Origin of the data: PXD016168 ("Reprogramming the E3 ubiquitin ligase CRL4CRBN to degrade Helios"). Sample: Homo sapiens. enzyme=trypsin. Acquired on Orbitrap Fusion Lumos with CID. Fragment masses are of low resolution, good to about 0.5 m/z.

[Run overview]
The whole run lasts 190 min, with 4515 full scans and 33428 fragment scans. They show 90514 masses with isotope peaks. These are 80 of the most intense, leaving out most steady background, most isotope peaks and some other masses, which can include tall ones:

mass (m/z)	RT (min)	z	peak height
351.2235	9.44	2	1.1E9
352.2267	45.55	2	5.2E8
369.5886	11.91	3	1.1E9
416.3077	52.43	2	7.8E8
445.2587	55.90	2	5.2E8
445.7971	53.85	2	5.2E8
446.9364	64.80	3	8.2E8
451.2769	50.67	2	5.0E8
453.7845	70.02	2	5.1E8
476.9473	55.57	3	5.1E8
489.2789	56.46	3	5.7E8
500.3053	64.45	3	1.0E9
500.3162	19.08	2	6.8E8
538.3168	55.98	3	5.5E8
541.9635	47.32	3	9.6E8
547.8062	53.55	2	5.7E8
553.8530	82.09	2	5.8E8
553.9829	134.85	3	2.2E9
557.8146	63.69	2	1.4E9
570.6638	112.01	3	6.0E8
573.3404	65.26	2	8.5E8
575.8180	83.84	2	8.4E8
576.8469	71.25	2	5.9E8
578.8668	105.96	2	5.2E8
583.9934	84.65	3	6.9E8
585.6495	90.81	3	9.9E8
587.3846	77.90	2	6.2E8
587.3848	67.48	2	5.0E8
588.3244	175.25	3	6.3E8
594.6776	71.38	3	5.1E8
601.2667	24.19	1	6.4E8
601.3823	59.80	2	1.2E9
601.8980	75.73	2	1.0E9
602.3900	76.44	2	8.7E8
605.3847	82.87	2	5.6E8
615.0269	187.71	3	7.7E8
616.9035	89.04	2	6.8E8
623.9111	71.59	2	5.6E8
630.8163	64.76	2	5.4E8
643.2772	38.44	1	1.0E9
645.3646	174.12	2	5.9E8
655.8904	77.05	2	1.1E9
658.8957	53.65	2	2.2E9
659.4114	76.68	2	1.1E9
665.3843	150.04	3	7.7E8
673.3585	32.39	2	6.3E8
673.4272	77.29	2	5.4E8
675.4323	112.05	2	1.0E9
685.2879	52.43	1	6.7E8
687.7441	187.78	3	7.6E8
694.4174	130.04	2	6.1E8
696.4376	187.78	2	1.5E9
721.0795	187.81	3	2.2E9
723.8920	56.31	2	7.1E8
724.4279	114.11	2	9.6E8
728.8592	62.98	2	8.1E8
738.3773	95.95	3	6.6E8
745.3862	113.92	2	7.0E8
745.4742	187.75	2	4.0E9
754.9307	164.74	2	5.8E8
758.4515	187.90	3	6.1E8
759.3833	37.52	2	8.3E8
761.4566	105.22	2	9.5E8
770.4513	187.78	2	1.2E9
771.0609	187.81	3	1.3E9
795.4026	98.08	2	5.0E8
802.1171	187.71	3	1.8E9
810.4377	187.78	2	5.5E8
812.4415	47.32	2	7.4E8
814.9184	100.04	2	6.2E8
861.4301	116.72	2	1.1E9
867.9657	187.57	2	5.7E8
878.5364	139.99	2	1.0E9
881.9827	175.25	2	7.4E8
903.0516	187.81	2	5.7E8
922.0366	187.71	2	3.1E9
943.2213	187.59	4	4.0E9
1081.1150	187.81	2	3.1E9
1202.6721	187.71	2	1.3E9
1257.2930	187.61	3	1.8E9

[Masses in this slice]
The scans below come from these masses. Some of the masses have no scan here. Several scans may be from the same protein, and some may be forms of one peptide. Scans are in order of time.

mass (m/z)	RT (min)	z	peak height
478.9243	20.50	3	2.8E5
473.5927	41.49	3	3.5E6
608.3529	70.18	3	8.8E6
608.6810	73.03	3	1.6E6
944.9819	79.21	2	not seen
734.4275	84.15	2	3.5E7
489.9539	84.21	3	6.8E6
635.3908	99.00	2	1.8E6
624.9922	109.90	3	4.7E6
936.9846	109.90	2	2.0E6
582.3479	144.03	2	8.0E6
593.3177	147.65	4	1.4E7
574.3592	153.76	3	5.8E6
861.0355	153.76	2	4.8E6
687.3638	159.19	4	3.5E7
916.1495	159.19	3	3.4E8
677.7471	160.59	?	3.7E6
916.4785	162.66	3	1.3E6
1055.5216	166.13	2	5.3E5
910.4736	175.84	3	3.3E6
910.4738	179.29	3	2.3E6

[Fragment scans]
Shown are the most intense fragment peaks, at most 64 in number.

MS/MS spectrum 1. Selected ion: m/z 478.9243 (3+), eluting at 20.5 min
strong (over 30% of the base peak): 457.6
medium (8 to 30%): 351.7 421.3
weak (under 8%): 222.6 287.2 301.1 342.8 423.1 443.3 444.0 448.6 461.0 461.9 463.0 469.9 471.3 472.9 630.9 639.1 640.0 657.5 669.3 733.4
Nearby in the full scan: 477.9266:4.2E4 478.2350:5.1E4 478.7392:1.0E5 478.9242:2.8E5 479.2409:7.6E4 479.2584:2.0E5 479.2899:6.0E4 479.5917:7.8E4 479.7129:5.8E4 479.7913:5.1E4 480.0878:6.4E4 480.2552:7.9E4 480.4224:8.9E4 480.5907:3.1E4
Ion assignments: 222.6 = y3 2+ | 351.7 = y5 2+ | 733.4 = b4 | 630.9 = b8 2+ | 472.9 = p-H2O 3+
Putative IDs:
1. [+229.1629]-LQM[+15.9949]DEELRR, 90%

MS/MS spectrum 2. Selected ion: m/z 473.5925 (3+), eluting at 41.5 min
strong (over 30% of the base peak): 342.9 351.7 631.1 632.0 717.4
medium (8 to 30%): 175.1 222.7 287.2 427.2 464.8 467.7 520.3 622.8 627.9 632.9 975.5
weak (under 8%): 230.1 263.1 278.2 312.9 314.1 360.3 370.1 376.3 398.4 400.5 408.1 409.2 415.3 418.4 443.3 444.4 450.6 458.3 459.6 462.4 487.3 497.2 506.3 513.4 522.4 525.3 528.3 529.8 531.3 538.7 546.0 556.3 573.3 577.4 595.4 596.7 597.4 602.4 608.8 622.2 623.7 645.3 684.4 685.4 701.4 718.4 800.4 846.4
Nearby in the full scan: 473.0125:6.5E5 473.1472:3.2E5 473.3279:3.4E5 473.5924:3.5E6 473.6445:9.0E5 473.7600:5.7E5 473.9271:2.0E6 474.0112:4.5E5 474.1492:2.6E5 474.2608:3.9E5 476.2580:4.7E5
Against scan 1, this peptide measures about 16.00 Da lighter. Shared peaks include that scan's y3 2+ and y5 2+. Shifted by that mass, divided by the ion's charge: that scan's b4 to 717.4, b8 2+ to 622.8.
Ion assignments: 175.1 = y1 | 222.7 = y3 2+ | 573.3 = y4 | 287.2 = y4 2+ | 351.7 = y5 2+ | 409.2 = y6 2+ | 602.4 = b3 | 717.4 = b4 | 846.4 = b5 | 975.5 = b6 | 622.8 = b8 2+ | 427.2 = y3-NH3 | 342.9 = y5-H2O 2+ | 443.3 = a2 | 467.7 = p-H2O 3+ | 718.4 = b4 M+1
Putative IDs:
1. [+229.1629]-LQMDEELRR, 99%

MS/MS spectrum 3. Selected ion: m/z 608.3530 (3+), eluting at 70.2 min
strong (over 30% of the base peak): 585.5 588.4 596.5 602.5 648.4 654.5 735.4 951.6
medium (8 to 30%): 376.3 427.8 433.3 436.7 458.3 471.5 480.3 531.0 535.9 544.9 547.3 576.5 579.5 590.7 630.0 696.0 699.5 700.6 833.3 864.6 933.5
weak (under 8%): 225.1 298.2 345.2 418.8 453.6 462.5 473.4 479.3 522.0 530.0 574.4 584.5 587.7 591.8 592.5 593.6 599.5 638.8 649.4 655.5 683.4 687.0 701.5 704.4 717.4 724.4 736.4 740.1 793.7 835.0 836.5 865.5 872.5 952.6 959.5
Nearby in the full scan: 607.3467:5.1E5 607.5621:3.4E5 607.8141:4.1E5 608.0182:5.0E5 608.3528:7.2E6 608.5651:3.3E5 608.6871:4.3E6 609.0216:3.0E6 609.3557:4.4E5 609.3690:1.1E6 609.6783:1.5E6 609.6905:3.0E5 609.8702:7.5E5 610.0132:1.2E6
Ion assignments: 376.3 = y1 | 433.3 = y2 | 547.3 = y3 | 648.4 = y4 | 735.4 = y5 | 872.5 = y6 | 436.7 = y6 2+ | 959.5 = y7 | 480.3 = y7 2+ | 585.5 = y9 2+ | 683.4 = y11 2+ | 740.1 = y12 2+ | 345.2 = b1 | 458.3 = b2 | 654.5 = b4 | 864.6 = b6 | 951.6 = b7 | 544.9 = b8 2+ | 588.4 = b9 2+ | 638.8 = b10 2+ | 696.0 = b11 2+ | 724.4 = b12 2+ | 717.4 = y5-H2O | 427.8 = y6-H2O 2+ | 471.5 = y7-H2O 2+ | 576.5 = y9-H2O 2+ | 933.5 = b7-H2O | 535.9 = b8-H2O 2+ | 579.5 = b9-H2O 2+ | 630.0 = b10-H2O 2+ | 602.5 = p-H2O 3+ | 649.4 = y4 M+1 | 655.5 = b4 M+1 | 736.4 = y5 M+1 | 865.5 = b6 M+1 | 952.6 = b7 M+1
Putative IDs:
1. [+229.1629]-DIPVPLSHSTNGK[+229.1629], 99%

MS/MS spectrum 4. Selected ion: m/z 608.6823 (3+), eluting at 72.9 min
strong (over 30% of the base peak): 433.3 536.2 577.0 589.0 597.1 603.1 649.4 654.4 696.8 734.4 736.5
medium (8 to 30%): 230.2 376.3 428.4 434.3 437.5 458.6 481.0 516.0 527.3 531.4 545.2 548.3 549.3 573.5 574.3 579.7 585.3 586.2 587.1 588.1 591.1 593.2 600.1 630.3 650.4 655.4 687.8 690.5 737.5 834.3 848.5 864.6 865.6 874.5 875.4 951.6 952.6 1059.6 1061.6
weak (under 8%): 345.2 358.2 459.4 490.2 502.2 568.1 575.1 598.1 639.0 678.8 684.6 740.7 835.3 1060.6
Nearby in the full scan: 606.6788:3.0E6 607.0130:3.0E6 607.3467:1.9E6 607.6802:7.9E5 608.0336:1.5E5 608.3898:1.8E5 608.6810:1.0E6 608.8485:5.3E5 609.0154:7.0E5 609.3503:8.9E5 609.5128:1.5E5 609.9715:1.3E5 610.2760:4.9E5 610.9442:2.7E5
Against scan 3, this peptide measures about 0.99 Da heavier. Recurring here: that scan's b1, b4, b6, b7, b10 2+, y1 and y2.
Ion assignments: 376.3 = y1 | 433.3 = y2 | 548.3 = y3 | 649.4 = y4 | 736.5 = y5 | 437.5 = y6 2+ | 481.0 = y7 2+ | 740.7 = y12 2+ | 345.2 = b1 | 654.4 = b4 | 864.6 = b6 | 951.6 = b7 | 639.0 = b10 2+ | 696.8 = b11 2+ | 358.2 = y1-H2O | 428.4 = y6-H2O 2+ | 527.3 = a3 | 603.1 = p-H2O 3+ | 434.3 = y2 M+1 | 549.3 = y3 M+1 | 650.4 = y4 M+1 | 737.5 = y5 M+1
Putative IDs:
1. [+229.1629]-DIPVPLSHSTN[+0.9840]GK[+229.1629], 99%

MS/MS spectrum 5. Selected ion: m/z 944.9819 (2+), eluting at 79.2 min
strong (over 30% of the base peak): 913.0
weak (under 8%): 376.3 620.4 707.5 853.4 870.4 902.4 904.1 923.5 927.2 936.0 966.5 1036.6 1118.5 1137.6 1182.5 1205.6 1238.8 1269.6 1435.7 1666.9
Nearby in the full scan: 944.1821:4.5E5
Ion assignments: 376.3 = y1 | 620.4 = y3 | 707.5 = y4 | 923.5 = y6 | 853.4 = b5 | 966.5 = b6 | 1182.5 = b8 | 1269.6 = b9
Putative IDs:
1. [+229.1629]-C[+57.0215]M[+15.9949]NTTLSESPFK[+229.1629], 90%

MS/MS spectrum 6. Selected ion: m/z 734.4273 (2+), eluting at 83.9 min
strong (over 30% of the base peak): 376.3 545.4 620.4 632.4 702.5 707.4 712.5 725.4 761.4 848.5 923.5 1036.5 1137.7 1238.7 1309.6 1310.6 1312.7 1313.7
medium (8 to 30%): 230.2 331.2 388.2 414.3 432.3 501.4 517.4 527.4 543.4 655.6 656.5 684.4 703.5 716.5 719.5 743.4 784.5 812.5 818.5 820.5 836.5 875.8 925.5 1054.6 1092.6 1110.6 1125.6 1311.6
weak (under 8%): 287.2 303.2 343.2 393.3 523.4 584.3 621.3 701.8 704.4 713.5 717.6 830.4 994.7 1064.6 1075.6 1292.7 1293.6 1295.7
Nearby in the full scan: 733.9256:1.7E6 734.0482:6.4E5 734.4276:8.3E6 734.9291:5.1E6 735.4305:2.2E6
Compared with scan 5, this peptide measures about 421.11 Da lighter. Shared peaks include scan 5's y1, y3, y4 and y6. Moved by the same mass: that scan's b5 to 432.3 (b2 here), b6 to 545.4 (b3 here), b8 to 761.4 (b5 here), b9 to 848.5 (b6 here).
Ion assignments: 376.3 = y1 | 523.4 = y2 | 620.4 = y3 | 707.4 = y4 | 836.5 = y5 | 923.5 = y6 | 1036.5 = y7 | 1137.7 = y8 | 331.2 = b1 | 432.3 = b2 | 545.4 = b3 | 632.4 = b4 | 761.4 = b5 | 848.5 = b6 | 1092.6 = b8 | 818.5 = y5-H2O | 414.3 = b2-H2O | 527.4 = b3-H2O | 743.4 = b5-H2O | 830.4 = b6-H2O | 1075.6 = b8-NH3 | 303.2 = a1 | 517.4 = a3 | 820.5 = a6 | 1064.6 = a8 | 725.4 = p-H2O 2+ | 621.3 = y3 M+1
Putative IDs:
1. [+229.1629]-TTLSESPFK[+229.1629], 99%

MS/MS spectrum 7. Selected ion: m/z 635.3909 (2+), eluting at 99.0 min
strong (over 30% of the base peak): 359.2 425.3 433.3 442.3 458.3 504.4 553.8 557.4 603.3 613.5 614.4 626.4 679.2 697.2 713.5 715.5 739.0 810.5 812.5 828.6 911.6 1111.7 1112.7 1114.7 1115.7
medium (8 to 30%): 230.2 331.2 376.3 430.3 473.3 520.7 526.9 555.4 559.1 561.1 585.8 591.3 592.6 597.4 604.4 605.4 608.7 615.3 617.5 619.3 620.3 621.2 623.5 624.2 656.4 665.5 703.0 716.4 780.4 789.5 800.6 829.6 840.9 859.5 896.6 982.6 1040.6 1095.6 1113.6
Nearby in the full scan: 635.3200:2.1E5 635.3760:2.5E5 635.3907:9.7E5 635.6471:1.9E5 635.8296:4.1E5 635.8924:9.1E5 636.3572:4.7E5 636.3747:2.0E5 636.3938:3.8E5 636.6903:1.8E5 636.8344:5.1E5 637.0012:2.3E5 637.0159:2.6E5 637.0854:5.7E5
Ion assignments: 442.3 = y4 | 555.4 = y5 | 656.4 = y6 | 713.5 = y7 | 812.5 = y8 | 911.6 = y9 | 359.2 = b1 | 458.3 = b2 | 557.4 = b3 | 715.5 = b5 | 828.6 = b6 | 982.6 = b8 | 1095.6 = b9 | 810.5 = b6-H2O | 331.2 = a1 | 430.3 = a2 | 800.6 = a6 | 626.4 = p-H2O 2+ | 716.4 = b5 M+1 | 829.6 = b6 M+1
Putative IDs:
1. [+229.1629]-EVVGTLPGLR, 99%

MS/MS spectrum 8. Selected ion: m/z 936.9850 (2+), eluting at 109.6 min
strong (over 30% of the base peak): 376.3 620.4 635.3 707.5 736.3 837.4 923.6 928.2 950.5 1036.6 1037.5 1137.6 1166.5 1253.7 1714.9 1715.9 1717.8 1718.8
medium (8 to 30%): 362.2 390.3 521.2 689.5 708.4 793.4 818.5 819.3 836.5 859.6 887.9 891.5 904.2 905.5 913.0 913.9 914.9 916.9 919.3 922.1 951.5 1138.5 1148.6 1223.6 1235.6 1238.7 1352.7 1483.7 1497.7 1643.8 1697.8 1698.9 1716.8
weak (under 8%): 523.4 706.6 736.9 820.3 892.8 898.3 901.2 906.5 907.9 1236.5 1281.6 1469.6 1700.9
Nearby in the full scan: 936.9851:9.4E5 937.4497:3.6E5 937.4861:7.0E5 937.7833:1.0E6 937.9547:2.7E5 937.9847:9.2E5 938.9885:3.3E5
Relative to scan 5, the neutral mass is about 15.99 Da lighter. Shared peaks include that scan's y1, y3, y4 and y6. Shifted by that mass: scan 5's b5 to 837.4, b6 to 950.5, b8 to 1166.5, b9 to 1253.7.
Ion assignments: 376.3 = y1 | 523.4 = y2 | 620.4 = y3 | 707.5 = y4 | 836.5 = y5 | 923.6 = y6 | 1036.6 = y7 | 1137.6 = y8 | 1238.7 = y9 | 1352.7 = y10 | 1483.7 = y11 | 390.3 = b1 | 521.2 = b2 | 635.3 = b3 | 736.3 = b4 | 837.4 = b5 | 950.5 = b6 | 1166.5 = b8 | 1253.7 = b9 | 1497.7 = b11 | 818.5 = y5-H2O | 905.5 = y6-H2O | 819.3 = b5-H2O | 1148.6 = b8-H2O | 1235.6 = b9-H2O | 362.2 = a1 | 1469.6 = a11 | 928.2 = p-H2O 2+ | 708.4 = y4 M+1 | 951.5 = b6 M+1 | 1138.5 = y8 M+1
Putative IDs:
1. [+229.1629]-C[+57.0215]MNTTLSESPFK[+229.1629], 99%

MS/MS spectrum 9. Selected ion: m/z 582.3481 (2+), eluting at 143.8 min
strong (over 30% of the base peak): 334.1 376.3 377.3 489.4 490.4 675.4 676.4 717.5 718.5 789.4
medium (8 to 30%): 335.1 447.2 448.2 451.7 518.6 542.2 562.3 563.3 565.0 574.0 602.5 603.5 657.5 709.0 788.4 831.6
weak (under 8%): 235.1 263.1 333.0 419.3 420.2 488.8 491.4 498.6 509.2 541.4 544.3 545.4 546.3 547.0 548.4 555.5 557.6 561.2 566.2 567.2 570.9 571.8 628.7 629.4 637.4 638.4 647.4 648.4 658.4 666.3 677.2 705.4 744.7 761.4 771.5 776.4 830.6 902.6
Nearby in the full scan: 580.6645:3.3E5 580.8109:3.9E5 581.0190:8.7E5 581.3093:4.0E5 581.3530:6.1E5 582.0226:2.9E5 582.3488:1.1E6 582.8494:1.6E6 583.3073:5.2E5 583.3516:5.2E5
Ion assignments: 376.3 = y1 | 489.4 = y2 | 602.5 = y3 | 717.5 = y4 | 830.6 = y5 | 263.1 = b2 | 334.1 = b3 | 447.2 = b4 | 562.3 = b5 | 675.4 = b6 | 788.4 = b7 | 544.3 = b5-H2O | 235.1 = a2 | 419.3 = a4 | 647.4 = a6
Putative IDs:
1. DFAIDIIK[+229.1629], 99%

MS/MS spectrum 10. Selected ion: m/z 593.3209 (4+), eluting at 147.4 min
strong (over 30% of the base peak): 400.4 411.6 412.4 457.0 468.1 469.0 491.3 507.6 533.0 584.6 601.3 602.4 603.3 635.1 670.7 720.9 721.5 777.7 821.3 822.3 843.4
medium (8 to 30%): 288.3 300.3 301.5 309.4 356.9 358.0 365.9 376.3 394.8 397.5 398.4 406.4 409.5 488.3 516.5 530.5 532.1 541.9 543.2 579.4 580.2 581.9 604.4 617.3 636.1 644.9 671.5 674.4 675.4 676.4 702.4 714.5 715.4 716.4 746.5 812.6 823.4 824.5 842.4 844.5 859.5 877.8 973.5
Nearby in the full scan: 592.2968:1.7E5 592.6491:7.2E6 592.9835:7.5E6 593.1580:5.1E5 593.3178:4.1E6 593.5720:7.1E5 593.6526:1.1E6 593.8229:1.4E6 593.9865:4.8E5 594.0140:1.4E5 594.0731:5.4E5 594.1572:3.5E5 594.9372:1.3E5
Ion assignments: 288.3 = y2 | 488.3 = y4 | 674.4 = y6 | 406.4 = y7 2+ | 635.1 = y11 2+ | 670.7 = y12 2+ | 720.9 = y13 2+ | 777.7 = y14 2+ | 821.3 = y15 2+ | 877.8 = y16 2+ | 530.5 = b2 | 617.3 = b3 | 309.4 = b3 2+ | 365.9 = b4 2+ | 409.5 = b5 2+ | 516.5 = b7 2+
Putative IDs:
1. [+229.1629]-HYSLSLTAEQLSHSVAELR, 98%

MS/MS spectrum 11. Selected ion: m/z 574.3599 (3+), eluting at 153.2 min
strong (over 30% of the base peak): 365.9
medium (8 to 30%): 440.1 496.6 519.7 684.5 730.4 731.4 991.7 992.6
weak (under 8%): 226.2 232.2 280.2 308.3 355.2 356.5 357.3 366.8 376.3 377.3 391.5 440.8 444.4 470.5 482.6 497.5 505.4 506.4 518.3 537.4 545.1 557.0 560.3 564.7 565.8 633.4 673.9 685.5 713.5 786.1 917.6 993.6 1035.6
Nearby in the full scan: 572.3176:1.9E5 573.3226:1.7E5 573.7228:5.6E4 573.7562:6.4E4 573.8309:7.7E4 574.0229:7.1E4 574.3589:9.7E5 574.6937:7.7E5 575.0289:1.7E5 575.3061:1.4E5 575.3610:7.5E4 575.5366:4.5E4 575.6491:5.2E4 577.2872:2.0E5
Ion assignments: 376.3 = y1 | 505.4 = y2 | 730.4 = y4 | 365.9 = y4 2+ | 519.7 = y7 2+ | 684.5 = b4 | 391.5 = b5 2+ | 440.1 = b6 2+ | 991.7 = b7 | 496.6 = b7 2+ | 673.9 = b10 2+ | 377.3 = y1 M+1 | 506.4 = y2 M+1
Putative IDs:
1. [+229.1629]-LIVEPPLPQEK[+229.1629], 99%

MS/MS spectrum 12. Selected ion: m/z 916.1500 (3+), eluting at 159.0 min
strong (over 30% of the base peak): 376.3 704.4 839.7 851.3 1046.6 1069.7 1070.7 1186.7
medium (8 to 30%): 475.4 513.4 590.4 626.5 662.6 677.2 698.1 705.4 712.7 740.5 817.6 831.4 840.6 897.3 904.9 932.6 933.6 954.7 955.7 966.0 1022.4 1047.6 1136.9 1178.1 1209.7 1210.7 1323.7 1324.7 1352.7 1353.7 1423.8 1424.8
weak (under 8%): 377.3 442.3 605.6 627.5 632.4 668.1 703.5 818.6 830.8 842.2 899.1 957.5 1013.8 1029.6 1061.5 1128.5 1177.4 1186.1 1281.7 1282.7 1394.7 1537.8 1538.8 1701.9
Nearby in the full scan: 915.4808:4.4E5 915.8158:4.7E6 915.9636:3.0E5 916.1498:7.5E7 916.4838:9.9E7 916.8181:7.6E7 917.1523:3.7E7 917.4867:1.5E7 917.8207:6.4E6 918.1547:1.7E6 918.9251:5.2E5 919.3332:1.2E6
Ion assignments: 376.3 = y1 | 475.4 = y2 | 590.4 = y3 | 704.4 = y4 | 817.6 = y5 | 932.6 = y6 | 1046.6 = y7 | 1209.7 = y8 | 605.6 = y8 2+ | 1323.7 = y9 | 662.6 = y9 2+ | 1394.7 = y10 | 698.1 = y10 2+ | 839.7 = y13 2+ | 897.3 = y14 2+ | 442.3 = b2 | 513.4 = b3 | 626.5 = b4 | 740.5 = b5 | 1069.7 = b8 | 1281.7 = b10 | 1352.7 = b11 | 677.2 = b11 2+ | 1423.8 = b12 | 712.7 = b12 2+ | 1537.8 = b13 | 851.3 = b14 2+ | 1022.4 = b17 2+ | 1136.9 = b19 2+ | 1186.1 = b20 2+ | 1029.6 = y7-NH3 | 632.4 = b10-H2O 2+ | 668.1 = b11-H2O 2+ | 703.5 = b12-H2O 2+ | 899.1 = b15-H2O 2+ | 954.7 = b7 or y15 2+ | 377.3 = y1 M+1 | 627.5 = b4 M+1 | 705.4 = y4 M+1 | 818.6 = y5 M+1 | 933.6 = y6 M+1 | 1047.6 = y7 M+1 | 1070.7 = b8 M+1 | 1210.7 = y8 M+1 | 1282.7 = b10 M+1 | 1353.7 = b11 M+1 | 1538.8 = b13 M+1
Putative IDs:
1. [+229.1629]-VIAINVDDPDAANYNDINDVK[+229.1629], 99%

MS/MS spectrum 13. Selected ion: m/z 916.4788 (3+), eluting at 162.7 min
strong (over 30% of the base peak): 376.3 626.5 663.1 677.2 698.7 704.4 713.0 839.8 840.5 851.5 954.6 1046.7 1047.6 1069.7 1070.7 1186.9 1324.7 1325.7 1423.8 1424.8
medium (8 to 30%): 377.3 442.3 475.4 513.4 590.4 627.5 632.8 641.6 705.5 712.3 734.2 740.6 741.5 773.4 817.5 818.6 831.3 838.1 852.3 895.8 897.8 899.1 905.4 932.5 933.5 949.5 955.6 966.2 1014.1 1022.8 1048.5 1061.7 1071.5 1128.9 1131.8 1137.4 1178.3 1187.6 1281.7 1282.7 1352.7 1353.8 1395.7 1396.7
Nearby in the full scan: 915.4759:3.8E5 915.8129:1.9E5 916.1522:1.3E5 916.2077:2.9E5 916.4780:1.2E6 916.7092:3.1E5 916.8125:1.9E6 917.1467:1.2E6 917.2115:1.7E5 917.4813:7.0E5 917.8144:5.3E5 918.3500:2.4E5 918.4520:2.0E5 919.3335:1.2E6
Relative to scan 12, the neutral mass is about 0.99 Da heavier. The peaks in common include scan 12's y1, y2, y3, y4, y5, y6, y7 and y9 2+.
Ion assignments: 376.3 = y1 | 475.4 = y2 | 590.4 = y3 | 704.4 = y4 | 817.5 = y5 | 932.5 = y6 | 1046.7 = y7 | 1324.7 = y9 | 663.1 = y9 2+ | 1395.7 = y10 | 698.7 = y10 2+ | 734.2 = y11 2+ | 897.8 = y14 2+ | 1061.7 = y17 2+ | 442.3 = b2 | 513.4 = b3 | 626.5 = b4 | 740.6 = b5 | 954.6 = b7 | 1069.7 = b8 | 1281.7 = b10 | 641.6 = b10 2+ | 1352.7 = b11 | 677.2 = b11 2+ | 1423.8 = b12 | 712.3 = b12 2+ | 851.5 = b14 2+ | 966.2 = b16 2+ | 1022.8 = b17 2+ | 1137.4 = b19 2+ | 1186.9 = b20 2+ | 839.8 = y13 2+ or b6 | 377.3 = y1 M+1 | 627.5 = b4 M+1 | 705.5 = y4 M+1 | 741.5 = b5 M+1 | 818.6 = y5 M+1 | 933.5 = y6 M+1 | 955.6 = b7 M+1 | 1047.6 = y7 M+1 | 1070.7 = b8 M+1 | 1282.7 = b10 M+1 | 1325.7 = y9 M+1 | 1353.8 = b11 M+1
Putative IDs:
1. [+229.1629]-VIAINVDDPDAAN[+0.9840]YNDINDVK[+229.1629], 50%
2. [+229.1629]-VIAIN[+0.9840]VDDPDAANYNDINDVK[+229.1629], 25%
3. [+229.1629]-VIAINVDDPDAANYN[+0.9840]DINDVK[+229.1629], 15%
Same sequence; the site is what is uncertain.

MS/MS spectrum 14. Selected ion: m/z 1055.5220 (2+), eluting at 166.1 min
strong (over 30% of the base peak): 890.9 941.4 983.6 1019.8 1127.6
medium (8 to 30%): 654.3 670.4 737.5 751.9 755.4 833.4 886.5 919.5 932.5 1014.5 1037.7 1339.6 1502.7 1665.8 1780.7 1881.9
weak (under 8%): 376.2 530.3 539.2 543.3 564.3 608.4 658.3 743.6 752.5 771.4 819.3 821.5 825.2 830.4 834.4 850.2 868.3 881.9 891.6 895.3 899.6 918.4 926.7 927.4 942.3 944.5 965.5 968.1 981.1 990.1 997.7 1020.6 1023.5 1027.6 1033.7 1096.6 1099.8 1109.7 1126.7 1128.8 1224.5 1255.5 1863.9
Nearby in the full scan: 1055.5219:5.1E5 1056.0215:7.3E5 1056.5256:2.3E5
Ion assignments: 608.4 = y5 | 983.6 = y8 | 1096.6 = y9 | 1339.6 = y11 | 530.3 = b2 | 658.3 = b3 | 886.5 = b5 | 1014.5 = b6 | 1127.6 = b7 | 564.3 = b7 2+ | 670.4 = b9 2+ | 1502.7 = b10 | 751.9 = b10 2+ | 1665.8 = b11 | 833.4 = b11 2+ | 1780.7 = b12 | 890.9 = b12 2+ | 1881.9 = b13 | 941.4 = b13 2+ | 990.1 = b14 2+ | 965.5 = y8-H2O | 1109.7 = b7-H2O | 1863.9 = b13-H2O | 932.5 = b13-H2O 2+ | 743.6 = a4 | 1128.8 = b7 M+1
Putative IDs:
1. [+229.1629]-HYQLDQLPDYYDTPL, 99%

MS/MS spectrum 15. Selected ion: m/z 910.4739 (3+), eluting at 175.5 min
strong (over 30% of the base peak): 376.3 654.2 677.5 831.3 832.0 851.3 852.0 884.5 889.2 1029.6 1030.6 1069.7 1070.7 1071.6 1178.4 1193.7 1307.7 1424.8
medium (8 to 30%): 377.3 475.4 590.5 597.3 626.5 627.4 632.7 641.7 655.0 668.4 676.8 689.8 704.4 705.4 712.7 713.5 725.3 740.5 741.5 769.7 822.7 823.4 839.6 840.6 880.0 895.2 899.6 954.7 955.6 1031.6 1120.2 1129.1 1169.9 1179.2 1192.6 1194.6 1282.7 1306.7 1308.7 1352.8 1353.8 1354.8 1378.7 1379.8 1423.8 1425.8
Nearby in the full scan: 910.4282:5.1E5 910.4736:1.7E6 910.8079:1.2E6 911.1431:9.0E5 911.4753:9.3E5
Compared with scan 12, this peptide measures about 17.03 Da lighter. Shared peaks include that scan's b11 2+, b12, b12 2+, b14 2+, y1, y2, y3 and y4. Shifted by that mass, divided by the ion's charge: that scan's y7 to 1029.6, y8 to 1192.6, y9 to 1306.7, y10 2+ to 689.8, y13 2+ to 831.3.
Ion assignments: 376.3 = y1 | 475.4 = y2 | 590.5 = y3 | 704.4 = y4 | 1029.6 = y7 | 1192.6 = y8 | 1306.7 = y9 | 689.8 = y10 2+ | 725.3 = y11 2+ | 831.3 = y13 2+ | 626.5 = b4 | 740.5 = b5 | 839.6 = b6 | 954.7 = b7 | 1069.7 = b8 | 641.7 = b10 2+ | 1352.8 = b11 | 676.8 = b11 2+ | 1423.8 = b12 | 712.7 = b12 2+ | 769.7 = b13 2+ | 851.3 = b14 2+ | 899.6 = b15 2+ | 1070.7 = b18 2+ | 377.3 = y1 M+1 | 627.4 = b4 M+1 | 705.4 = y4 M+1 | 955.6 = b7 M+1
Putative IDs:
1. [+229.1629]-VIAINVDDPDAANYN[-17.0265]DINDVK[+229.1629], 70%

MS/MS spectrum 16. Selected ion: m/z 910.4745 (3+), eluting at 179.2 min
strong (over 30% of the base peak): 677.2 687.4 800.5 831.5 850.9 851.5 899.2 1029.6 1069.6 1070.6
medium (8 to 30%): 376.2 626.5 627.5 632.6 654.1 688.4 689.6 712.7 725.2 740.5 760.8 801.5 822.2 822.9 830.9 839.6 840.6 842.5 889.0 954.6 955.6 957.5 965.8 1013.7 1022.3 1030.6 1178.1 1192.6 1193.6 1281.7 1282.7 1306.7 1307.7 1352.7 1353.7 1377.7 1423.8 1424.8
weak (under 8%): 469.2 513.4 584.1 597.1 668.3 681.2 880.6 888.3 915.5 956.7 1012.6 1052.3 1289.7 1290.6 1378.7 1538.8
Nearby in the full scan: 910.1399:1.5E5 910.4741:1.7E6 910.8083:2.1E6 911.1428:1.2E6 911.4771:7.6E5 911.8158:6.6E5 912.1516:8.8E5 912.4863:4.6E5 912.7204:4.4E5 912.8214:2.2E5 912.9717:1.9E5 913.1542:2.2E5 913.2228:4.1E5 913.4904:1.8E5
Relative to scan 12, the neutral mass is about 17.03 Da lighter. Shared peaks include that scan's b10, b11, b11 2+, b12, b12 2+, b14 2+, b17 2+ and y1. Shifted by that mass: that scan's y4 to 687.4, y5 to 800.5, y6 to 915.5, y7 to 1029.6, y8 to 1192.6.
Ion assignments: 376.2 = y1 | 687.4 = y4 | 800.5 = y5 | 915.5 = y6 | 1029.6 = y7 | 1192.6 = y8 | 597.1 = y8 2+ | 1306.7 = y9 | 654.1 = y9 2+ | 1377.7 = y10 | 725.2 = y11 2+ | 830.9 = y13 2+ | 888.3 = y14 2+ | 1052.3 = y17 2+ | 513.4 = b3 | 626.5 = b4 | 740.5 = b5 | 839.6 = b6 | 954.6 = b7 | 1069.6 = b8 | 584.1 = b9 2+ | 1281.7 = b10 | 1352.7 = b11 | 677.2 = b11 2+ | 1423.8 = b12 | 712.7 = b12 2+ | 850.9 = b14 2+ | 965.8 = b16 2+ | 1022.3 = b17 2+ | 1012.6 = y7-NH3 | 1289.7 = y9-NH3 | 632.6 = b10-H2O 2+ | 899.2 = b15-H2O 2+ | 627.5 = b4 M+1 | 688.4 = y4 M+1 | 801.5 = y5 M+1 | 955.6 = b7 M+1 | 1030.6 = y7 M+1 | 1193.6 = y8 M+1 | 1282.7 = b10 M+1 | 1353.7 = b11 M+1 | 1378.7 = y10 M+1
Putative IDs:
1. [+229.1629]-VIAINVDDPDAANYNDIN[-17.0265]DVK[+229.1629], 75%

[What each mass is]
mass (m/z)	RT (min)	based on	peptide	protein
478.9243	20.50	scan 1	[+229.1629]-LQM[+15.9949]DEELRR	GSE1
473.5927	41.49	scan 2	[+229.1629]-LQMDEELRR	GSE1
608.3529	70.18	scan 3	[+229.1629]-DIPVPLSHSTNGK[+229.1629]	GSE1
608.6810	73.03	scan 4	[+229.1629]-DIPVPLSHSTN[+0.9840]GK[+229.1629]	GSE1
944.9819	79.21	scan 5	[+229.1629]-C[+57.0215]M[+15.9949]NTTLSESPFK[+229.1629]	PPA1
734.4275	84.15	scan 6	[+229.1629]-TTLSESPFK[+229.1629]	PPA1
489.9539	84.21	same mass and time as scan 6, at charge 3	[+229.1629]-TTLSESPFK[+229.1629]	PPA1
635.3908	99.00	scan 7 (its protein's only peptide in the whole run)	[+229.1629]-EVVGTLPGLR	CASZ1 (rests on one peptide)
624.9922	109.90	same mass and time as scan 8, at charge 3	[+229.1629]-C[+57.0215]MNTTLSESPFK[+229.1629]	PPA1
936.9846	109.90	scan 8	[+229.1629]-C[+57.0215]MNTTLSESPFK[+229.1629]	PPA1
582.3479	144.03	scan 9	DFAIDIIK[+229.1629]	PPA1
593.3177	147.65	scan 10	[+229.1629]-HYSLSLTAEQLSHSVAELR	GSE1
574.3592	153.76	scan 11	[+229.1629]-LIVEPPLPQEK[+229.1629]	GSE1
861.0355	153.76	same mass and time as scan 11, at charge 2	[+229.1629]-LIVEPPLPQEK[+229.1629]	GSE1
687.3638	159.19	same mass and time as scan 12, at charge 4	[+229.1629]-VIAINVDDPDAANYNDINDVK[+229.1629]	PPA1
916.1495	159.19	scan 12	[+229.1629]-VIAINVDDPDAANYNDINDVK[+229.1629]	PPA1
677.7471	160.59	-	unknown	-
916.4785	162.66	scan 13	[+229.1629]-VIAINVDDPDAAN[+0.9840]YNDINDVK[+229.1629] (site uncertain)	PPA1
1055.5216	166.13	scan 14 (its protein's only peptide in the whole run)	[+229.1629]-HYQLDQLPDYYDTPL	PHLPP1 (rests on one peptide)
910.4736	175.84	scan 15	[+229.1629]-VIAINVDDPDAANYN[-17.0265]DINDVK[+229.1629] (uncertain)	PPA1, if the peptide is right
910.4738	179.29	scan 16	[+229.1629]-VIAINVDDPDAANYNDIN[-17.0265]DVK[+229.1629] (uncertain)	PPA1, if the peptide is right

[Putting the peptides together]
- Scans 1, 2, 3, 4, 10 and 11: 4 peptides of Genetic suppressor element 1 (GSE1, Q14687). These scans cover residues 156-166, 331-339, 999-1011 and 1158-1176 of its 1217 residues.
- Scans 5, 6, 8, 9, 12 and 13: 4 peptides of Inorganic pyrophosphatase (PPA1, Q15181). These scans cover residues 156-176, 214-221 and 242-253 of its 289 residues. Scans 15 and 16 may belong here too.